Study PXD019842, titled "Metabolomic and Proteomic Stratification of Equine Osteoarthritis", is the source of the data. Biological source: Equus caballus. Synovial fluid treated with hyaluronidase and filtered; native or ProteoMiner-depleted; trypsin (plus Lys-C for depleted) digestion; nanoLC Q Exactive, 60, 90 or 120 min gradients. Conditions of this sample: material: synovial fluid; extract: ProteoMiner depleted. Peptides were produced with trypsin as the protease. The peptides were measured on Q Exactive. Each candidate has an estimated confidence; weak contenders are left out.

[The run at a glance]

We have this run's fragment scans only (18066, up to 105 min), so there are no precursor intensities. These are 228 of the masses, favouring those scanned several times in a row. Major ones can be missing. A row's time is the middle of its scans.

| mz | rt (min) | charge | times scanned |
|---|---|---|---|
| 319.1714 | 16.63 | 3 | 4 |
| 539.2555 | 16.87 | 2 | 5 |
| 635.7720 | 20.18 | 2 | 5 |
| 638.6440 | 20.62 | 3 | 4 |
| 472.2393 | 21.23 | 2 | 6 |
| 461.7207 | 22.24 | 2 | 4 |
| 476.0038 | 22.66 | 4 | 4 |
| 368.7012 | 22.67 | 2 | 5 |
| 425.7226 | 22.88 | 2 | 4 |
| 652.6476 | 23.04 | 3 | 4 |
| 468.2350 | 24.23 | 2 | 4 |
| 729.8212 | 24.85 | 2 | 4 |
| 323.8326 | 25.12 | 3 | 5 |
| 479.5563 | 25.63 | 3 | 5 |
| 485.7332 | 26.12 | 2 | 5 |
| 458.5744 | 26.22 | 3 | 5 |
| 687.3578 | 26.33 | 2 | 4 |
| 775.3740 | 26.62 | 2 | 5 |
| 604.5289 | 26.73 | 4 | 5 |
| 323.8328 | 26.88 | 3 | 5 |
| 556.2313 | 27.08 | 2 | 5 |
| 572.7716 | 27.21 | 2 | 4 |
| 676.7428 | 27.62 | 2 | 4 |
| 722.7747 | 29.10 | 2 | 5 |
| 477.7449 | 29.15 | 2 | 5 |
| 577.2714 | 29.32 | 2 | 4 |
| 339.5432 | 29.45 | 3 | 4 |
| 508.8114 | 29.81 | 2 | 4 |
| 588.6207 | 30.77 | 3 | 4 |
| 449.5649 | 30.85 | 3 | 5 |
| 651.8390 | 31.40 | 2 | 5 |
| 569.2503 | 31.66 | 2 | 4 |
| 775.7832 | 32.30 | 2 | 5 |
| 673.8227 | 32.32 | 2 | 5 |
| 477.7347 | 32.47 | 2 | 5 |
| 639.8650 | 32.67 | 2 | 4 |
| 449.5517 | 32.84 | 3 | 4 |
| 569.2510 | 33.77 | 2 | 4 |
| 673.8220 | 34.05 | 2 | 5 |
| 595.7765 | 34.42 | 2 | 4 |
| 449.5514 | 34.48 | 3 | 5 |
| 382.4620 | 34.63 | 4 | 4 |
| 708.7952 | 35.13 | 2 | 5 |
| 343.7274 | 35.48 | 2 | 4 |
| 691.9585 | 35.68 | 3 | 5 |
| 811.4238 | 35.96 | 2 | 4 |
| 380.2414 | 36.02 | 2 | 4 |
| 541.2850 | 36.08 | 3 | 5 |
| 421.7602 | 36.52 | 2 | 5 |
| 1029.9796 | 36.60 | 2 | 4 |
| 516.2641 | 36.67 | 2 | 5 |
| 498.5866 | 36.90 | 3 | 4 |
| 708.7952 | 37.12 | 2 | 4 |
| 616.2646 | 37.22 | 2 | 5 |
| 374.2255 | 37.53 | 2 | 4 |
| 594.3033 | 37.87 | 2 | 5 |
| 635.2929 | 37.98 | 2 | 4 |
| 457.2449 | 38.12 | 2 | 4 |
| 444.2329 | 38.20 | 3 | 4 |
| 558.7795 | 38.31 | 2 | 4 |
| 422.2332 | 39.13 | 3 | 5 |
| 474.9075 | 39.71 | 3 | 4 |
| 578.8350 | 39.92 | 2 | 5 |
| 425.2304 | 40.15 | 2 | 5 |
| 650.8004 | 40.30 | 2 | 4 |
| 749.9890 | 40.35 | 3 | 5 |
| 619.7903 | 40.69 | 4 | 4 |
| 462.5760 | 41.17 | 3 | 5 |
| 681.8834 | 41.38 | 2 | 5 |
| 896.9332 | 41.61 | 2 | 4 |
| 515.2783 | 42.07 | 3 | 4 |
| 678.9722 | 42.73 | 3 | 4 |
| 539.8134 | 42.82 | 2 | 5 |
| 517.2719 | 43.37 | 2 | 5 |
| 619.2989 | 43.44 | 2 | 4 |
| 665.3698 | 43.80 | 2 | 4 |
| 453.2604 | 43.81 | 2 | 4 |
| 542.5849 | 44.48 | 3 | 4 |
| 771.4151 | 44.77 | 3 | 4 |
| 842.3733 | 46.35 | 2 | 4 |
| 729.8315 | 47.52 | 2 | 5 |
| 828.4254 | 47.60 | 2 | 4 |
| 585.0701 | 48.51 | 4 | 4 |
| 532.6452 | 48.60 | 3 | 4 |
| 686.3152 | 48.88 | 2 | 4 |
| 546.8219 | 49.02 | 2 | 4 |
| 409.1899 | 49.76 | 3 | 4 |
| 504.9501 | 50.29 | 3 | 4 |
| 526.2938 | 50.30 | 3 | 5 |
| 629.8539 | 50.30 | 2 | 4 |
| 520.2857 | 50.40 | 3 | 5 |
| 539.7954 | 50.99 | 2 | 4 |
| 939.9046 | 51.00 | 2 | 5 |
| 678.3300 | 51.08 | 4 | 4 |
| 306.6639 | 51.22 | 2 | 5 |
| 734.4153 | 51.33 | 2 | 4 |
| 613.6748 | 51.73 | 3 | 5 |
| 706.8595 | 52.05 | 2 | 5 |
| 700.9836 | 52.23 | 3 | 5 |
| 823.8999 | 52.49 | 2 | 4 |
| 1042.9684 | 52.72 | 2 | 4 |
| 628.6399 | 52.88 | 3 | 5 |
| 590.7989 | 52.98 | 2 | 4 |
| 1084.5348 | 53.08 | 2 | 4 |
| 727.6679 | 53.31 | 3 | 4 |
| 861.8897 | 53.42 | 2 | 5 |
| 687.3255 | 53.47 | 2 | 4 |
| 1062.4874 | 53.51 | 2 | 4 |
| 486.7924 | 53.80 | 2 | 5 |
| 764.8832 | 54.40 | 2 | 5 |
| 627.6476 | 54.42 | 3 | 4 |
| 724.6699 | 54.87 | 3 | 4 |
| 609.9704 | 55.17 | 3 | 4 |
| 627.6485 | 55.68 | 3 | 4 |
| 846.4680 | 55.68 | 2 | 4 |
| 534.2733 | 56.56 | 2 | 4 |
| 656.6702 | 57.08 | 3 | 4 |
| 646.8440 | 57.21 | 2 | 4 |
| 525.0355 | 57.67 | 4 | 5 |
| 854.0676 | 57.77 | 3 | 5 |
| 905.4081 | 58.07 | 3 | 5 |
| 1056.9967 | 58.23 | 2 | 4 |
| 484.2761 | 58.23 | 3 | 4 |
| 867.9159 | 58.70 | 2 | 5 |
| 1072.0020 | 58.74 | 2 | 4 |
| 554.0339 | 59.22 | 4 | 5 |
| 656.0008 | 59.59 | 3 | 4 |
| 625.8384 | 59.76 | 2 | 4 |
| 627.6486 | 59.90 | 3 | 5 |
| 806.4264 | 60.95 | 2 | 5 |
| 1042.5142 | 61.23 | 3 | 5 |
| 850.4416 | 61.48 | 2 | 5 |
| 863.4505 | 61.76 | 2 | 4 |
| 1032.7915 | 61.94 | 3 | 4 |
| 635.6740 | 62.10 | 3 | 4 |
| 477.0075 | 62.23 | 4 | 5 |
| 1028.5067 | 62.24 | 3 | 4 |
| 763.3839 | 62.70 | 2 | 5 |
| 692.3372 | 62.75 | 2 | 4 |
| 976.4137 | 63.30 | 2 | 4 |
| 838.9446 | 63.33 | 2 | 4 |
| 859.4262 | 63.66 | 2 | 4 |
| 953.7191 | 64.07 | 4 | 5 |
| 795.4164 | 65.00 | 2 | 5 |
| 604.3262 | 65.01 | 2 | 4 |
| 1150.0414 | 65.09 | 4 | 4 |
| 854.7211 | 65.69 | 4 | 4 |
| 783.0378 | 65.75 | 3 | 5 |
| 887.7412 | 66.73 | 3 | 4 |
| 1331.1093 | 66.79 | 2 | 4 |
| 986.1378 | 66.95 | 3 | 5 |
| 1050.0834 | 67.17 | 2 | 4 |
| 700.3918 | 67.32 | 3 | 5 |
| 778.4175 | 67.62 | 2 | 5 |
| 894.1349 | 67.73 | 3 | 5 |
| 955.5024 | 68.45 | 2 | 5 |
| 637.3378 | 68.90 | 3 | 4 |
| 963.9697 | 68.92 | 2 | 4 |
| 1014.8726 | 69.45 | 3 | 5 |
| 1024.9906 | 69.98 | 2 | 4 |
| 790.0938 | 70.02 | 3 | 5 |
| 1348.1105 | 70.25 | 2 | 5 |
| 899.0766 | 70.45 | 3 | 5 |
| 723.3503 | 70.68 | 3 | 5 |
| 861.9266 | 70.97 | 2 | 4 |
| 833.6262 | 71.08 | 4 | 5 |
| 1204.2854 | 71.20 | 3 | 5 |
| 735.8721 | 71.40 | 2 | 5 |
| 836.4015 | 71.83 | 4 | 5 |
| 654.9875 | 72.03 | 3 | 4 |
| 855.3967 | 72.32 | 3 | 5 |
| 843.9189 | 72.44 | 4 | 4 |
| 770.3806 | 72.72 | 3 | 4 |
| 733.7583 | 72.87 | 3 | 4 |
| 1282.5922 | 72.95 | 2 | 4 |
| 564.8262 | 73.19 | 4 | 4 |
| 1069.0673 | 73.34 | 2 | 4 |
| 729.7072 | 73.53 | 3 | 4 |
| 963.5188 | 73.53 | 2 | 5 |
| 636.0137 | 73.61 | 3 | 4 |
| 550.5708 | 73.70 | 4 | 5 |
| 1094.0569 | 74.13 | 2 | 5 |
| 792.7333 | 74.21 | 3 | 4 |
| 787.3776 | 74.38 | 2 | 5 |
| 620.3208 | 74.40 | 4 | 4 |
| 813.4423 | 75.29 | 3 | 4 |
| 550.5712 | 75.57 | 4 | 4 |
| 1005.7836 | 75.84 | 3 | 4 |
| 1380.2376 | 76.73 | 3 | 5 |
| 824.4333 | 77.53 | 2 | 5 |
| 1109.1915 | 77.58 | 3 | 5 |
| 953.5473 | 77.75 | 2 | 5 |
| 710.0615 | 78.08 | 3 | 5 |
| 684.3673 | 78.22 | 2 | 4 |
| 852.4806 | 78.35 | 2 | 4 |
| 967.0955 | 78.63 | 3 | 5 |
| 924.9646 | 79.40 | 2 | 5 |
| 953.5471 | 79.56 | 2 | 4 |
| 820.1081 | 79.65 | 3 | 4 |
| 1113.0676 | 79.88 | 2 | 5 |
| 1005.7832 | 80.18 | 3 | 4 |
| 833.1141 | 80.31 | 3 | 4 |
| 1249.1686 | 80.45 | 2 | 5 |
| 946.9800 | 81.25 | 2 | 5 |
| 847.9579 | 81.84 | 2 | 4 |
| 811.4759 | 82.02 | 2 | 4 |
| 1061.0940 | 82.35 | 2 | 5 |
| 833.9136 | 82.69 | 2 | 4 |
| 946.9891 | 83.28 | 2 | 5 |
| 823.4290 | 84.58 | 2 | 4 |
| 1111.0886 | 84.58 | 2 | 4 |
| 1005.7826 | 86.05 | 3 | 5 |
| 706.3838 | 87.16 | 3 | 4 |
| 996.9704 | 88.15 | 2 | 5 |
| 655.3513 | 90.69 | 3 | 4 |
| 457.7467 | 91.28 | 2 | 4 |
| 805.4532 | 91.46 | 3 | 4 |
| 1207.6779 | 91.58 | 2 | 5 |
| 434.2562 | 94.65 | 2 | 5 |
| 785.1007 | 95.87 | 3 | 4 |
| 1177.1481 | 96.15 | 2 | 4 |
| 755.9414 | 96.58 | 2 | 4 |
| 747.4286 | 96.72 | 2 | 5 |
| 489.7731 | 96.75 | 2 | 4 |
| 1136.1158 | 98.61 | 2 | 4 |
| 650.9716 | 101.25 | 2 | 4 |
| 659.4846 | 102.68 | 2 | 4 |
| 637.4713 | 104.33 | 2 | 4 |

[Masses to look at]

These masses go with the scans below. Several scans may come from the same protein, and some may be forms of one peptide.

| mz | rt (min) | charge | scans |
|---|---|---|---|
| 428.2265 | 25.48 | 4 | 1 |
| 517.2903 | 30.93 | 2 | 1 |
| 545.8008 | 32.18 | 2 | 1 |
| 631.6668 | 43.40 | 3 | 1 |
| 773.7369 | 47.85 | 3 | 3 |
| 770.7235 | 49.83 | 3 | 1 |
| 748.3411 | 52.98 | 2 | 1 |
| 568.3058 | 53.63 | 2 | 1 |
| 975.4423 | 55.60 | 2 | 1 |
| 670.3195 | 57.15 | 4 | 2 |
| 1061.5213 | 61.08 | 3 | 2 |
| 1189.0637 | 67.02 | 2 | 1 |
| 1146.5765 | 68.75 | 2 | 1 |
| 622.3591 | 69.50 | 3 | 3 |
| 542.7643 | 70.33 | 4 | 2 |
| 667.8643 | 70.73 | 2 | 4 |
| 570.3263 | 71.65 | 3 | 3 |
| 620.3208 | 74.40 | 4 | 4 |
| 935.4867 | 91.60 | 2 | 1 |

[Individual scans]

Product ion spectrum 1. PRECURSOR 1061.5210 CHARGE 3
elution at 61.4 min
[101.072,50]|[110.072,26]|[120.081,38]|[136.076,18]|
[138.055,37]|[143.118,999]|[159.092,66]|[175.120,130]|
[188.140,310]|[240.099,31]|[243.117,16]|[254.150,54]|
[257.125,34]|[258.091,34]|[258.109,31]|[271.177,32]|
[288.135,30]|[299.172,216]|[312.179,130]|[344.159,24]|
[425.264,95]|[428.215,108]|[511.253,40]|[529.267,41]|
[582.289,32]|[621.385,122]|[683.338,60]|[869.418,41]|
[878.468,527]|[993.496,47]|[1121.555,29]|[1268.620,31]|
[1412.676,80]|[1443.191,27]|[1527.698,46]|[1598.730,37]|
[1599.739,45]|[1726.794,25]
Proposed peptide: (+57.02)-LQETATWLLSQQQADGSFQDPC(+57.02)PVIHR (70%)
Source protein: C4a anaphylatoxin (LOC100059239, A0A9L0R7H5), if the peptide is right
Labelled peaks:
immonium Q	101.072
immonium H	110.072
immonium F	120.081
a1	143.118
immonium W	159.092
y1	175.120
internal-QE-H2O	240.099
internal-QQ	257.125
internal-PC(+57.02)	258.091
internal-QE	258.109
a2	271.177
internal-TW	288.135
b2	299.172
y2	312.179
internal-SQQ	344.159
y3	425.264
b3	428.215
b4-H2O	511.253
b4	529.267
b5-H2O	582.289
y5	621.385
b6-H2O	683.338
b7-H2O	869.418
y7	878.468
y8	993.496
y9	1121.555
y10	1268.620
y12	1412.676
y13	1527.698
y14	1598.730
y14 13C	1599.739
y15	1726.794

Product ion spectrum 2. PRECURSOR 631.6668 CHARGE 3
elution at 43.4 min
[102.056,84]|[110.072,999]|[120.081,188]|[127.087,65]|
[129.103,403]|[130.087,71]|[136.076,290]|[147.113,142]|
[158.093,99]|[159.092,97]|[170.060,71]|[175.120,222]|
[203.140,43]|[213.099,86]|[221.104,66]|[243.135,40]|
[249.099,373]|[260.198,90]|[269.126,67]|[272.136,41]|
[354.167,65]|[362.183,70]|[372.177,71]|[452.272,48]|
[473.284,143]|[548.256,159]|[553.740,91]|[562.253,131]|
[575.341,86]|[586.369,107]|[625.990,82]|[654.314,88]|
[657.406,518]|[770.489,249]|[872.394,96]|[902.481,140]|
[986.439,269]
Proposed peptide: ERLPC(+57.02)SENHLALALNR (99%)
Source protein: Albumin (ALB, P35747)
Labelled peaks:
a1	102.056
immonium H	110.072
y1-NH3	158.093
y1	175.120
b2-NH3	269.126
y2-NH3	272.136
b6++	372.177
y4	473.284
b9-NH3++	553.740
b9++	562.253
y5	586.369
precursor-NH3+++	625.990
b11++	654.314
y6	657.406
y7	770.489
b7	872.394
b8	986.439

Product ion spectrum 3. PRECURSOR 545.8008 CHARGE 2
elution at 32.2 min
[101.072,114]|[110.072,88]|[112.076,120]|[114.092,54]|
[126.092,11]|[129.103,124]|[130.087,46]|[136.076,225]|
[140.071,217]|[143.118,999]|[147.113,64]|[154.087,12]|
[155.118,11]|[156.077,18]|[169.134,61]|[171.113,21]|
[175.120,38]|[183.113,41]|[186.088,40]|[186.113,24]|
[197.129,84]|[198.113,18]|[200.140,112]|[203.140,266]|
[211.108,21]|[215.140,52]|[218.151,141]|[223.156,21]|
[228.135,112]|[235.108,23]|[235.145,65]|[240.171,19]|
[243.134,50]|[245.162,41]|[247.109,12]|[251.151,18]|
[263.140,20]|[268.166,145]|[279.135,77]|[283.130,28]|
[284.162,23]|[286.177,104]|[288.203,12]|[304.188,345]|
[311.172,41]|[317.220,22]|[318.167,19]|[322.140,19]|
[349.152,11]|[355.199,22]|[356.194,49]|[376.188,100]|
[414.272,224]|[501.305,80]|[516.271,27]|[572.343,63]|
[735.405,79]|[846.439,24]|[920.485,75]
Proposed peptide: (+57.02)-LGQYASPVAK (85%)
Source protein: C4a anaphylatoxin (LOC100059239, A0A9L0R7H5)
Labelled peaks:
immonium Q	101.072
y1-H2O	129.103
y1-NH3	130.087
immonium Y	136.076
a1	143.118
y1	147.113
internal-PV-CO	169.134
b1	171.113
internal-GQ	186.088
internal-PV	197.129
a2	200.140
y2	218.151
b2	228.135
internal-YA	235.108
internal-PVA	268.166
internal-SPV	284.162
y3	317.220
internal-YAS	322.140
internal-GQY	349.152
internal-ASPV	355.199
b3	356.194
y4	414.272
y5	501.305
y6	572.343
y7	735.405
y8-NH3	846.439
y9	920.485

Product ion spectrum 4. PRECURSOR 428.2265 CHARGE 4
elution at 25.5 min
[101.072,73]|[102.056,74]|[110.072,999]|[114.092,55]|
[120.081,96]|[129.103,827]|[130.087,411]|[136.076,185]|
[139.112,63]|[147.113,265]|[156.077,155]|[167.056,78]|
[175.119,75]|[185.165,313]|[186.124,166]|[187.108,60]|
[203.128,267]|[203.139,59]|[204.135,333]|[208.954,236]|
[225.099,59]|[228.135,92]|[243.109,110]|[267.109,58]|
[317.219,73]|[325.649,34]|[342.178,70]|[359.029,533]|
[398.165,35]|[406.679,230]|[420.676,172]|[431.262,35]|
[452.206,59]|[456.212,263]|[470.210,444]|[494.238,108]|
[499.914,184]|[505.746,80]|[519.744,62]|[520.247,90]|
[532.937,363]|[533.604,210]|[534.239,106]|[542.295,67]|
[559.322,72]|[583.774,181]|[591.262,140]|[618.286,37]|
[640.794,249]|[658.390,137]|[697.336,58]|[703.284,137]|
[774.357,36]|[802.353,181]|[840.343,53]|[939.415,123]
Proposed peptide: IVQREC(+57.02)EHVQNLGK (99%)
Source protein: Afamin (AFM, F7B3I5)
Labelled peaks:
immonium Q	101.072
immonium E	102.056
immonium H	110.072
y1-H2O	129.103
y1-NH3	130.087
y1	147.113
a2	185.165
y2-H2O	186.124
y2-NH3	187.108
y2	204.135
y3	317.219
internal-VQN	342.178
y4	431.262
internal-EHVQ	494.238
y12+++	499.914
y13+++	532.937
y5-NH3	542.295
y5	559.322
y6	658.390
b11++	697.336

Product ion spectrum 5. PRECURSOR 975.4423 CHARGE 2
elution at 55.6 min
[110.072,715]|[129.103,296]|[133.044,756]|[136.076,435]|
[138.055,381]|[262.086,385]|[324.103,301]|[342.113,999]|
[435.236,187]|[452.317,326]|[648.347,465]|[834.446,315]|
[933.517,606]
Proposed peptide: PTHVNVSVVMAEADGTC(+57.02)Y (90%)
Source protein: Ig-like domain-containing protein (H9GZV1)
Labelled peaks:
immonium H	110.072
immonium C(cam)	133.044
immonium Y	136.076
internal-TC(+57.02)	262.086
y2-H2O	324.103
y2	342.113
b4	435.236
b6	648.347
b8	834.446
b9	933.517

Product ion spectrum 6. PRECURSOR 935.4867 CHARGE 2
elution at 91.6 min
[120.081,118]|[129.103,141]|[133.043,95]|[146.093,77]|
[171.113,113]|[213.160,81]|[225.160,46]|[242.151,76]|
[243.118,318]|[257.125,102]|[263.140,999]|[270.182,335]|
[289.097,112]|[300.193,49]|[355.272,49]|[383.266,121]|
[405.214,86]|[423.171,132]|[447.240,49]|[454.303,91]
Proposed peptide: GLVLVAFSQYLQQC(+57.02)PF (90%)
Source protein: Albumin (ALB, P35747)
Labelled peaks:
immonium F	120.081
immonium C(cam)	133.043
b2	171.113
internal-LV	213.160
internal-LQ	242.151
internal-QQ	257.125
y2	263.140
b3	270.182
internal-QC(+57.02)	289.097
a4	355.272
b4	383.266
internal-QYL	405.214
y3	423.171

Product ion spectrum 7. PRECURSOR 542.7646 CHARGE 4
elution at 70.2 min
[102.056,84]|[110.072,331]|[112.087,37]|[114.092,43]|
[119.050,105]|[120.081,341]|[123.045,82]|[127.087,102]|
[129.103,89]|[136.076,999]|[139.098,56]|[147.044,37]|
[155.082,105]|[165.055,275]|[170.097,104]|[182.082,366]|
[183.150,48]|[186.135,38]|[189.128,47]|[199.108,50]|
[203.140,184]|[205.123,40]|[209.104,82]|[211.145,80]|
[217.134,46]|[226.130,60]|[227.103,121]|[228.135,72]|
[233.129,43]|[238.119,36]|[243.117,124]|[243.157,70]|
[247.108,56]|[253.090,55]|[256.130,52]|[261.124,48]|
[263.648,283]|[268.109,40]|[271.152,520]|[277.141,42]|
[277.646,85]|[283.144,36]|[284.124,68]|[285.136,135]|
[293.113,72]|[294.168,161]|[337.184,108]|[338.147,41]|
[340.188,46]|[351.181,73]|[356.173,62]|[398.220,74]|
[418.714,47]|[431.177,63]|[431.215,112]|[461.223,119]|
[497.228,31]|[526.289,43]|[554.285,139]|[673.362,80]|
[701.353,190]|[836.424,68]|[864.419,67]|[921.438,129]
Proposed peptide: RHPYFYGPELLFHAEEY (85%)
Source protein: Albumin (ALB, P35747)
Labelled peaks:
immonium E	102.056
immonium H	110.072
immonium R-NH3	112.087
immonium F	120.081
internal-GP-CO	127.087
immonium Y	136.076
internal-GP	155.082
y1	182.082
internal-PE-CO	199.108
internal-HA	209.104
internal-PE	227.103
internal-PY-CO	233.129
internal-PY	261.124
b2-NH3	277.141
b4++	277.646
internal-GPE	284.124
internal-FH	285.136
y2-H2O	293.113
b2	294.168
internal-HAE	338.147
internal-PEL	340.188
b5++	351.181
internal-FHA	356.173
internal-LFH	398.220
b7++	461.223
a4	526.289
b4	554.285
a5	673.362
b5	701.353
a6	836.424
b6	864.419
b7	921.438

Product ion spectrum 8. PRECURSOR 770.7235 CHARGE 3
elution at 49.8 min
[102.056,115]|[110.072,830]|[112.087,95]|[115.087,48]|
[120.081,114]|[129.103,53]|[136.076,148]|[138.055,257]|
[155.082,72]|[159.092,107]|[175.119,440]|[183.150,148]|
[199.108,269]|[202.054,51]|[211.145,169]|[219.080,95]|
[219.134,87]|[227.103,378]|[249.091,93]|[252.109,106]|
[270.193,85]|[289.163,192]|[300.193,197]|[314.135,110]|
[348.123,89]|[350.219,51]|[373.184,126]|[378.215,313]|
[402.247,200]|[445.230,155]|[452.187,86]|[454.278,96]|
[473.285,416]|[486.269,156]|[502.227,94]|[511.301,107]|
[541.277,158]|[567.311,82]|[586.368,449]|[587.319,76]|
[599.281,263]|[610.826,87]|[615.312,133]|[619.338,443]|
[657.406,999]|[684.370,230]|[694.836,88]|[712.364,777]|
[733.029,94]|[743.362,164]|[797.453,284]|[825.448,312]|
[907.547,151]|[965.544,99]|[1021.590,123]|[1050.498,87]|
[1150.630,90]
Compared with scan 2, the neutral mass is about 417.17 Da heavier. Recurring here: scan 2's y1, y4, y5 and y6.
Proposed peptide: LPESERLPC(+47.98)SENHLALALNR (90%)
Source protein: Albumin (ALB, P35747)
Labelled peaks:
immonium E	102.056
immonium H	110.072
immonium R-NH3	112.087
y1	175.119
a2	183.150
internal-PE-CO	199.108
b2	211.145
internal-PE	227.103
internal-NH	252.109
internal-RL	270.193
y2	289.163
internal-PES	314.135
internal-SER	373.184
y3	402.247
y8++	454.278
y4	473.285
internal-SERL	486.269
internal-ESER	502.227
y9++	511.301
y10-NH3++	567.311
y5	586.368
internal-PESER	599.281
y11-NH3++	610.826
y11++	619.338
y6	657.406
a6	684.370
y12++	694.836
b6	712.364
y19+++	733.029
y13++	743.362
a7	797.453
b7	825.448
y8	907.547
y9	1021.590
y10	1150.630

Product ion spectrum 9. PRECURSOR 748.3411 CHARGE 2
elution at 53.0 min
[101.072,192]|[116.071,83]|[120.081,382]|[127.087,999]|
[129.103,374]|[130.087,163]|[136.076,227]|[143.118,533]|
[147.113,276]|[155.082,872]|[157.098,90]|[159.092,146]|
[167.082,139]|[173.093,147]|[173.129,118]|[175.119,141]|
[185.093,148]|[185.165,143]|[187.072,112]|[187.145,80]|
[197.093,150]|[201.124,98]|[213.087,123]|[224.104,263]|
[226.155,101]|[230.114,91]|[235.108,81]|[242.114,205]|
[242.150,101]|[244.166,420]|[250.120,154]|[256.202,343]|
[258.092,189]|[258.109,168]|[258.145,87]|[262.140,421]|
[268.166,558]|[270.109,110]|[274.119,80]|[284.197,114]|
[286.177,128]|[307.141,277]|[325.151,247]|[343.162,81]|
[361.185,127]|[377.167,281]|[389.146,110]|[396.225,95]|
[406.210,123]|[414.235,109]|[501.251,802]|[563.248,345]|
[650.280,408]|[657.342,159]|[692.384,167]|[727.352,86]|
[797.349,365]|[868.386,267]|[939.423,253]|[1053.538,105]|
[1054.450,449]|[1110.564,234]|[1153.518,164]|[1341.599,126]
Proposed peptide: GPSTVDAAFSWDDK (99%)
Source protein: Hemopexin (HPX, F6X1I8)
Labelled peaks:
immonium F	120.081
a2	127.087
y1-H2O	129.103
y1-NH3	130.087
y1	147.113
b2	155.082
internal-PS-CO	157.098
immonium W	159.092
internal-PS-H2O	167.082
internal-TV-CO	173.129
internal-PS	185.093
internal-DA	187.072
internal-TV	201.124
b3-H2O	224.104
internal-FS	235.108
b3	242.114
internal-DAA	258.109
y2	262.140
internal-SW	274.119
b4-H2O	325.151
b4	343.162
y3	377.167
internal-SWD	389.146
y4	563.248
y5	650.280
y6	797.349
y7	868.386
y8	939.423
y9	1054.450
y10	1153.518
y12	1341.599
Likely also present: ATLVGPDALGVPC(+57.02)PK/2 at m/z 747.91, with b2 173.093, y2 244.166, b3 286.177, y4 501.251, y6 657.342, y10 1053.538, y11 1110.564

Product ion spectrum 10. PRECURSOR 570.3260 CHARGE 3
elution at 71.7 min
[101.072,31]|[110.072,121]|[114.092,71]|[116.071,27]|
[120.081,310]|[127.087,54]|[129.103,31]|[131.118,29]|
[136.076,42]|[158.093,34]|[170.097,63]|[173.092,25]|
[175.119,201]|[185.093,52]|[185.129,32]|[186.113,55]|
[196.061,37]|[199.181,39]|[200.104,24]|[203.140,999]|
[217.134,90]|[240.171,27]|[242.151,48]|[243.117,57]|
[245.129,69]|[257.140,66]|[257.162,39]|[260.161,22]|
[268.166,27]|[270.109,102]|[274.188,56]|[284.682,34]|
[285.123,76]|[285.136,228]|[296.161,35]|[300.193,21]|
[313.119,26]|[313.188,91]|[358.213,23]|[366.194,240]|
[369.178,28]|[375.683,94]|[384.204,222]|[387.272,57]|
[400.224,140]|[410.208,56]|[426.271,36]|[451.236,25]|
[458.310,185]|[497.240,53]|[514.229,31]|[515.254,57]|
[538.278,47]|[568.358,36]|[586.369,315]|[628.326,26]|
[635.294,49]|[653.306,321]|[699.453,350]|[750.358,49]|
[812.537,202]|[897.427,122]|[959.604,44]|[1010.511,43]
Proposed peptide: HFVPGDPFLLQALVR (99%)
Source protein: C4a anaphylatoxin (LOC100059239, A0A9L0R7H5)
Labelled peaks:
immonium Q	101.072
immonium H	110.072
immonium F	120.081
y1-NH3	158.093
y1	175.119
internal-AL	185.129
internal-QA	200.104
internal-PF-CO	217.134
internal-LQ	242.151
internal-PF	245.129
a2	257.140
y2-NH3	257.162
internal-PGD	270.109
y2	274.188
b2	285.136
internal-LQA	313.188
internal-PFL	358.213
b3-H2O	366.194
internal-VPGD	369.178
b7++	375.683
b3	384.204
y3	387.272
internal-LLQA	426.271
y4	458.310
internal-PGDPF	514.229
b5	538.278
y5	586.369
b6-H2O	635.294
b6	653.306
y6	699.453
b7	750.358
y7	812.537
b8	897.427
y8	959.604
b9	1010.511

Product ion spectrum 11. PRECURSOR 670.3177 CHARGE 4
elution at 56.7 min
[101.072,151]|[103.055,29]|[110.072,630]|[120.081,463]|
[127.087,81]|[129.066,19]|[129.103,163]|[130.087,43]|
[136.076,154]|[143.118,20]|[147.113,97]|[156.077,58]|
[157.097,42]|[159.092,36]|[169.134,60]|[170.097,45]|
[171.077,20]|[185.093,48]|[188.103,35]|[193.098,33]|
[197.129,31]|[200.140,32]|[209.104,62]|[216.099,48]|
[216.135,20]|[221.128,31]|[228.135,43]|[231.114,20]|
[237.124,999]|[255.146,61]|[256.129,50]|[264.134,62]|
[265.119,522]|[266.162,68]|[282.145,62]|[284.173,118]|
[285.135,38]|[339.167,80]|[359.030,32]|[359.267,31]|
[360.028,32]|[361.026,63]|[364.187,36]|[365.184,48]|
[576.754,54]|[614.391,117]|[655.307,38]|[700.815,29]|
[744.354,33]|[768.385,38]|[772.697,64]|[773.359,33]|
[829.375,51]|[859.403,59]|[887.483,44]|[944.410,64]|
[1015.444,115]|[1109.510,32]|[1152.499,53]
Proposed peptide: TYVPPSTSQGLFTFHADWC(+57.02)QAHK (99%)
Source protein: Afamin (AFM, F7B3I5)
Labelled peaks:
immonium Q	101.072
immonium H	110.072
immonium F	120.081
y1-H2O	129.103
y1-NH3	130.087
immonium Y	136.076
y1	147.113
internal-PS-CO	157.097
immonium W	159.092
internal-VP-CO	169.134
internal-PS	185.093
internal-SQ-CO	188.103
internal-VP	197.129
internal-HA	209.104
internal-SQ	216.099
a2	237.124
internal-PPS-H2O	264.134
b2	265.119
y2-H2O	266.162
internal-PPS	282.145
y2	284.173
internal-FH	285.135
b3	364.187
y9++	576.754
y11++	700.815
y6	829.375
y14++	859.403
y7	944.410
y8	1015.444
y19++	1109.510
y9	1152.499

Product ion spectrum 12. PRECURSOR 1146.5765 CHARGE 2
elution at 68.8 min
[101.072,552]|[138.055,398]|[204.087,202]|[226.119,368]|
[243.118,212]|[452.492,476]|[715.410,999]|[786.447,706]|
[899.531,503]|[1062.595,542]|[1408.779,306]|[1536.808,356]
Proposed peptide: LPQGC(+57.02)AEQ(+0.98)TMLYLAPTLAASR (90%)
Source protein: C4a anaphylatoxin (LOC100059239, A0A9L0R7H5)
Labelled peaks:
immonium Q	101.072
internal-PQ	226.119
y7	715.410
y8	786.447
y9	899.531
y10	1062.595
y14	1536.808

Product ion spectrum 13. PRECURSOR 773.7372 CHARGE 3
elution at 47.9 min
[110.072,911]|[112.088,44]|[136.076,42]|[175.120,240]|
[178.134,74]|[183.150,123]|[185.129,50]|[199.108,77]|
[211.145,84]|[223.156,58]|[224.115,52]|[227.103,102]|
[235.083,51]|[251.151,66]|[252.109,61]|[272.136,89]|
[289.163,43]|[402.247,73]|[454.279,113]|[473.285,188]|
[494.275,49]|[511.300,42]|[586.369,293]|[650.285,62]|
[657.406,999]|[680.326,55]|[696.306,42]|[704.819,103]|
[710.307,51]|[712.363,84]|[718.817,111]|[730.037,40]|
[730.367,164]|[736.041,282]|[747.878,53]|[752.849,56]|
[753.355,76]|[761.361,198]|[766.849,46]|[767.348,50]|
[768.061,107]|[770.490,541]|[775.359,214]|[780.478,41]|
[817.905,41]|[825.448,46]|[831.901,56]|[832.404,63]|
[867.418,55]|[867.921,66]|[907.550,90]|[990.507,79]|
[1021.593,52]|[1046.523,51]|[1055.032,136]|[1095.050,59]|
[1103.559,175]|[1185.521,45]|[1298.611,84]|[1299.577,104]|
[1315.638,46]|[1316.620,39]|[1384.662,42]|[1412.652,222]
Against scan 8, the neutral mass is about 9.04 Da heavier. The peaks in common include scan 8's y3, y4, y5, y6, y8, y8++, y9 and y9++. Shifted by that mass, divided by the ion's charge: that scan's y13++ to 747.878, y19+++ to 736.041.
Proposed peptide: LPESERLPC(+57.02)SENHLALALNR (99%)
Source protein: Albumin (ALB, P35747)
Labelled peaks:
immonium H	110.072
immonium R-NH3	112.088
y1	175.120
a2	183.150
internal-LA	185.129
internal-PE-CO	199.108
b2	211.145
internal-HL-CO	223.156
internal-NH-CO	224.115
internal-PE	227.103
internal-HL	251.151
internal-NH	252.109
y2-NH3	272.136
y2	289.163
y3	402.247
y8++	454.279
y4	473.285
y9++	511.300
y5	586.369
y6	657.406
b6	712.363
y19+++	736.041
y13++	747.878
b13-NH3++	766.849
b13-NH3++ 13C	767.348
precursor-NH3+++	768.061
y7	770.490
b13++	775.359
b7	825.448
b14++	831.901
b14++ 13C	832.404
b15++	867.418
b15++ 13C	867.921
y8	907.550
y17++	990.507
y9	1021.593
y18-NH3++	1046.523
y18++	1055.032
y19-NH3++	1095.050
y19++	1103.559
b11	1298.611
a12	1384.662
b12	1412.652

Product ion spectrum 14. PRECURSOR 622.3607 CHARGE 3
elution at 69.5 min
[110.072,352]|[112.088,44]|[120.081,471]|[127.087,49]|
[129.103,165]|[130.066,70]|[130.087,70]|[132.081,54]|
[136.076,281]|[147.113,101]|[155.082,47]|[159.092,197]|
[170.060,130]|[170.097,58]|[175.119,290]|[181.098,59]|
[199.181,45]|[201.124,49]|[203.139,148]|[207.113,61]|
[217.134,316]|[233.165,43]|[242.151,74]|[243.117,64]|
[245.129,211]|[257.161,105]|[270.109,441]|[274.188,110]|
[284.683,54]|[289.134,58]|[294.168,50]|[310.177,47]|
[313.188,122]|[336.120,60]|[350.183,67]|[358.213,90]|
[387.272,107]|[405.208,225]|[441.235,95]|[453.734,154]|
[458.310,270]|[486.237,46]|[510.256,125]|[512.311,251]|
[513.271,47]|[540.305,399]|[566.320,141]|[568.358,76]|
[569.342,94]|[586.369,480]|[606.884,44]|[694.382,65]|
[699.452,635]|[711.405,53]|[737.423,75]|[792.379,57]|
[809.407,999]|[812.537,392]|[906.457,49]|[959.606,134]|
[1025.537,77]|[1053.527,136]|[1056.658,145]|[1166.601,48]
Compared with scan 10, the neutral mass is about 156.10 Da heavier. Recurring here: that scan's y1, y2, y3, y4, y5, y6, y7 and y8. Shifted by that mass: that scan's b2 to 441.235 (b3 here), b3 to 540.305 (b4 here), b5 to 694.382 (b6 here), b6 to 809.407 (b7 here), b7 to 906.457 (b8 here).
Proposed peptide: RHFVPGDPFLLQALVR (99%)
Source protein: C4a anaphylatoxin (LOC100059239, A0A9L0R7H5)
Labelled peaks:
immonium H	110.072
immonium R-NH3	112.088
immonium F	120.081
internal-PG-CO	127.087
internal-PG	155.082
y1	175.119
internal-PF-CO	217.134
internal-LQ	242.151
internal-PF	245.129
y2-NH3	257.161
internal-PGD	270.109
y2	274.188
b2	294.168
b5-H2O++	310.177
internal-LQA	313.188
internal-PFL	358.213
y3	387.272
b7++	405.208
b3	441.235
b8++	453.734
y4	458.310
a4	512.311
b4	540.305
y5-NH3	569.342
y5	586.369
b6	694.382
y6	699.452
b7-NH3	792.379
b7	809.407
y7	812.537
b8	906.457
y8	959.606
a9	1025.537
b9	1053.527
y9	1056.658

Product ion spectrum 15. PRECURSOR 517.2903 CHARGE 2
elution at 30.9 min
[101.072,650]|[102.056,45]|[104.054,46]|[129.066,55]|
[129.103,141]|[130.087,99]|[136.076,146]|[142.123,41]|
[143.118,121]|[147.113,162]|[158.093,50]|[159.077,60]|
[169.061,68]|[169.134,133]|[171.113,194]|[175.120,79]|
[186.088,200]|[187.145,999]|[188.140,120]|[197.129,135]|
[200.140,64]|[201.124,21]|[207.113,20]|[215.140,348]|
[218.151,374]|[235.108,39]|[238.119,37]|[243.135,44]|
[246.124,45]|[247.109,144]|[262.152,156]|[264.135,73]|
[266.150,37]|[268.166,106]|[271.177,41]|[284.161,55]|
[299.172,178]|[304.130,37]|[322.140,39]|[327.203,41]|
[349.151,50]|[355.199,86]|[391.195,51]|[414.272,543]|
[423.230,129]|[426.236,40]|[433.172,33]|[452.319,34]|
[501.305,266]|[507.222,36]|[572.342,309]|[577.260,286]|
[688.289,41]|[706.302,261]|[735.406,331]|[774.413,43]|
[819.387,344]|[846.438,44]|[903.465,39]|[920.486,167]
Compared with scan 3, the neutral mass is about 57.02 Da lighter. Recurring here: that scan's y1, y2, y4, y5, y6, y7 and y9. Moved by the same mass: that scan's b2 to 171.113, b3 to 299.172.
Proposed peptide: LGQYASPVAK (99%)
Source protein: C4a anaphylatoxin (LOC100059239, A0A9L0R7H5)
Labelled peaks:
immonium Q	101.072
y1-H2O	129.103
y1-NH3	130.087
immonium Y	136.076
a2	143.118
y1	147.113
b2	171.113
y2-H2O	200.140
y2-NH3	201.124
y2	218.151
internal-SPV-H2O	266.150
internal-PVA	268.166
a3	271.177
internal-SPV	284.161
b3	299.172
internal-YAS-H2O	304.130
internal-YAS	322.140
internal-GQY	349.151
internal-ASPV	355.199
y4	414.272
y8-H2O++	423.230
y5	501.305
y6	572.342
y7	735.406
y8-NH3	846.438
y9-NH3	903.465
y9	920.486

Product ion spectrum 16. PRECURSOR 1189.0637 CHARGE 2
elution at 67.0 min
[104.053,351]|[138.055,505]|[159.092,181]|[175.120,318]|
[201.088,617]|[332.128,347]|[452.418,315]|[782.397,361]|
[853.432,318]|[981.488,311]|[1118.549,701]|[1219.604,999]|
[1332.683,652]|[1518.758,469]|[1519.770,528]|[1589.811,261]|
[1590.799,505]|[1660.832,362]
Proposed peptide: AEMADQAAAWLTHQAGFQGAFR (99%)
Source protein: C4a anaphylatoxin (LOC100059239, A0A9L0R7H5)
Labelled peaks:
immonium M	104.053
immonium W	159.092
y1	175.120
b2	201.088
b3	332.128
y7	782.397
y8	853.432
y9	981.488
y10	1118.549
y11	1219.604
y12	1332.683
y13	1518.758
y13 13C	1519.770
y14	1589.811
y15	1660.832

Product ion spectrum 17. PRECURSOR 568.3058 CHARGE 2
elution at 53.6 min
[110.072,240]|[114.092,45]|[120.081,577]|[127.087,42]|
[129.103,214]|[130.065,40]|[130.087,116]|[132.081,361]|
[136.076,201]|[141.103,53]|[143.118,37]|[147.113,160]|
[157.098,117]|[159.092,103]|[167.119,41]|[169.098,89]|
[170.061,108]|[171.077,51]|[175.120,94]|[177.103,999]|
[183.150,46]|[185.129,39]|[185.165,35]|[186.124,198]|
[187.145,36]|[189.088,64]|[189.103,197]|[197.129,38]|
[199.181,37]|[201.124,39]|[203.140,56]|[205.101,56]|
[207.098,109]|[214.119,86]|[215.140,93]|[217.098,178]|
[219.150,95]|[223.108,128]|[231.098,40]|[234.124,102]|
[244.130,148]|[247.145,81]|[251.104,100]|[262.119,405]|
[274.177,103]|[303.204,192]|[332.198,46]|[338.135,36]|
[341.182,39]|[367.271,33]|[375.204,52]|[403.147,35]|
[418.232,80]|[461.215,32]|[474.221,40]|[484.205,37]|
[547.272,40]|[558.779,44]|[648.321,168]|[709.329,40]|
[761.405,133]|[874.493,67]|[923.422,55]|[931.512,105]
Proposed peptide: (+57.02)-FGLLTEDGVK (85%)
Source protein: C4a anaphylatoxin (LOC100059239, A0A9L0R7H5)
Labelled peaks:
immonium F	120.081
y1-H2O	129.103
y1-NH3	130.087
y1	147.113
internal-GV	157.098
a1	177.103
internal-LT-CO	187.145
internal-LT-H2O	197.129
internal-LT	215.140
internal-TE	231.098
a2	234.124
b2	262.119
y3	303.204
b3	375.204
internal-TEDG	403.147
y4	418.232
y5	547.272
y6	648.321
y7	761.405
y8	874.493
y9	931.512

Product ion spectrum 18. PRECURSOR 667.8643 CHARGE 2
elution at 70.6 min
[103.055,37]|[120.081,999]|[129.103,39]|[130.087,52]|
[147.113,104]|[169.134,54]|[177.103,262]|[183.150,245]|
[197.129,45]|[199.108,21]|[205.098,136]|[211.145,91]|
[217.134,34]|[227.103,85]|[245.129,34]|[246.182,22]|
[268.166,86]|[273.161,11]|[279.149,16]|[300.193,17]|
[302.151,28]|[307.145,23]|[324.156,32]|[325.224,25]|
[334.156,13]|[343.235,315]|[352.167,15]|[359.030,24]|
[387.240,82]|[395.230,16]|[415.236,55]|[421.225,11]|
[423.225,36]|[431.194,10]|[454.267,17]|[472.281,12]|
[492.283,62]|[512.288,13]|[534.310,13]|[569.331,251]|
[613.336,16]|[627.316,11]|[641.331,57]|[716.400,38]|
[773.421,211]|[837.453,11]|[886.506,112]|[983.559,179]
Proposed peptide: GFFPLGFPEPVK (99%)
Source protein: Ig-like domain-containing protein (H9GZV1)
Labelled peaks:
immonium F	120.081
y1-H2O	129.103
y1-NH3	130.087
y1	147.113
internal-PV-CO	169.134
a2	177.103
internal-PL-CO	183.150
internal-PV	197.129
internal-PE-CO	199.108
b2	205.098
internal-PL	211.145
internal-FP-CO	217.134
internal-PE	227.103
internal-FP	245.129
y2	246.182
internal-PLG	268.166
internal-GFP	302.151
internal-PEP	324.156
y3-H2O	325.224
b3-H2O	334.156
y3	343.235
b3	352.167
internal-FPLG	415.236
internal-PEPV	423.225
internal-GFPE	431.194
y4-H2O	454.267
y4	472.281
y9++	492.283
internal-PLGFP	512.288
y5	569.331
internal-PLGFPE	641.331
y6	716.400
y7	773.421
y8	886.506
y9	983.559

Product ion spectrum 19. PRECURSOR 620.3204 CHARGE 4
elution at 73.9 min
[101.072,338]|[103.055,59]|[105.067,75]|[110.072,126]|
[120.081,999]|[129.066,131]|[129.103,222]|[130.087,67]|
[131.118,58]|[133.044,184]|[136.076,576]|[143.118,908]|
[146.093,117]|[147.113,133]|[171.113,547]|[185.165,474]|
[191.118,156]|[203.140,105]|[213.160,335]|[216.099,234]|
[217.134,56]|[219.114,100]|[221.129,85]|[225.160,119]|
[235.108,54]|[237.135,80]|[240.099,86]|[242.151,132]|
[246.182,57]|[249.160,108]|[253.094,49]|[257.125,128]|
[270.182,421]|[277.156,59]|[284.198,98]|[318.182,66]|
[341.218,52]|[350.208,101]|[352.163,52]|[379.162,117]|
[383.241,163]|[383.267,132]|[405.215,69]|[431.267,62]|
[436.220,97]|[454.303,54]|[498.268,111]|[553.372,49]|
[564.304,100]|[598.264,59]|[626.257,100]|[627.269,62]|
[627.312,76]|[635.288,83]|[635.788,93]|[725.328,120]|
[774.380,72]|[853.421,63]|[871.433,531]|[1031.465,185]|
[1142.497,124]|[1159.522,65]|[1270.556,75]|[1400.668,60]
Against scan 6, the neutral mass is about 608.29 Da heavier. The peaks in common include scan 6's b2, b3 and b4. Shifted by that mass: that scan's y2 to 871.433 (y7 here), y3 to 1031.465 (y8 here).
Proposed peptide: GLVLVAFSQYLQQC(+57.02)PFEDHVK (99%)
Source protein: Albumin (ALB, P35747)
Labelled peaks:
immonium Q	101.072
immonium H	110.072
immonium F	120.081
y1-H2O	129.103
y1-NH3	130.087
immonium C(cam)	133.044
immonium Y	136.076
a2	143.118
y1	147.113
b2	171.113
internal-LV-CO	185.165
internal-AF-CO	191.118
internal-LV	213.160
internal-SQ	216.099
internal-AF	219.114
internal-FS	235.108
internal-HV	237.135
internal-LQ	242.151
y2	246.182
internal-YL-CO	249.160
internal-DH	253.094
internal-QQ	257.125
b3	270.182
internal-YL	277.156
internal-LVA	284.198
internal-VAF	318.182
internal-DHV	352.163
internal-SQY	379.162
y3	383.241
b4	383.267
internal-QYL	405.215
internal-LVAF	431.267
y7++	436.220
y4	498.268
b6	553.372
internal-PFEDH	626.257
y5	627.312
y10-H2O++	635.288
y10-H2O++ 13C	635.788
internal-PFEDHV	725.328
y6	774.380
y7-H2O	853.421
y7	871.433
y8	1031.465
y9-NH3	1142.497
y9	1159.522
y10-NH3	1270.556
y11	1400.668

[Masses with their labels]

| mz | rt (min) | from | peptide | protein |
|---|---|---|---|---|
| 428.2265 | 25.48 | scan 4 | IVQREC(+57.02)EHVQNLGK | AFM |
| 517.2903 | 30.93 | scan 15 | LGQYASPVAK | C4a anaphylatoxin (A0A9L0R7H5) |
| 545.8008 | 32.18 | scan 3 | (+57.02)-LGQYASPVAK | C4a anaphylatoxin (A0A9L0R7H5) |
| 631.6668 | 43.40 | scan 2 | ERLPC(+57.02)SENHLALALNR | ALB |
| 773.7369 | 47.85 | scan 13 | LPESERLPC(+57.02)SENHLALALNR | ALB |
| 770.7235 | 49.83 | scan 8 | LPESERLPC(+47.98)SENHLALALNR | ALB |
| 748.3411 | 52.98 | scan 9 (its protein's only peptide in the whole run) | GPSTVDAAFSWDDK | HPX (rests on one peptide) |
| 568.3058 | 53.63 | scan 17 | (+57.02)-FGLLTEDGVK | C4a anaphylatoxin (A0A9L0R7H5) |
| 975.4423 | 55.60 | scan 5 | PTHVNVSVVMAEADGTC(+57.02)Y | Ig-like domain-containing protein (H9GZV1) |
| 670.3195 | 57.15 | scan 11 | TYVPPSTSQGLFTFHADWC(+57.02)QAHK | AFM |
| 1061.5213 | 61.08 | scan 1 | (+57.02)-LQETATWLLSQQQADGSFQDPC(+57.02)PVIHR (uncertain) | C4a anaphylatoxin (A0A9L0R7H5), if the peptide is right |
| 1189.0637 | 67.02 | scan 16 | AEMADQAAAWLTHQAGFQGAFR | C4a anaphylatoxin (A0A9L0R7H5) |
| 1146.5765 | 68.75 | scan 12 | LPQGC(+57.02)AEQ(+0.98)TMLYLAPTLAASR | C4a anaphylatoxin (A0A9L0R7H5) |
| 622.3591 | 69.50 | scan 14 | RHFVPGDPFLLQALVR | C4a anaphylatoxin (A0A9L0R7H5) |
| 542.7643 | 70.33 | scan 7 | RHPYFYGPELLFHAEEY | ALB |
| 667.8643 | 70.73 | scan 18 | GFFPLGFPEPVK | Ig-like domain-containing protein (H9GZV1) |
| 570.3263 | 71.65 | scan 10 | HFVPGDPFLLQALVR | C4a anaphylatoxin (A0A9L0R7H5) |
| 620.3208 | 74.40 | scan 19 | GLVLVAFSQYLQQC(+57.02)PFEDHVK | ALB |
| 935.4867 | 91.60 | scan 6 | GLVLVAFSQYLQQC(+57.02)PF | ALB |

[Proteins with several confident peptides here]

- Scans 2, 6, 7, 8, 13 and 19: 5 peptides of Albumin (ALB, P35747). These scans cover residues 45-65, 168-184 and 463-482 of its 607 residues.
- Scans 3, 10, 12, 14, 15, 16 and 17: 6 peptides of C4a anaphylatoxin (LOC100059239, A0A9L0R7H5). These scans cover residues 284-293, 376-391, 691-700, 1006-1026 and 1279-1300 of its 1744 residues. Scan 1 may belong here too.
- Scans 4 and 11: 2 peptides of Afamin (AFM, F7B3I5). These scans cover residues 411-424 and 518-540 of its 604 residues.
- Scans 5 and 18: 2 peptides of Ig-like domain-containing protein (H9GZV1). These scans cover residues 46-57 and 345-362 of its 362 residues.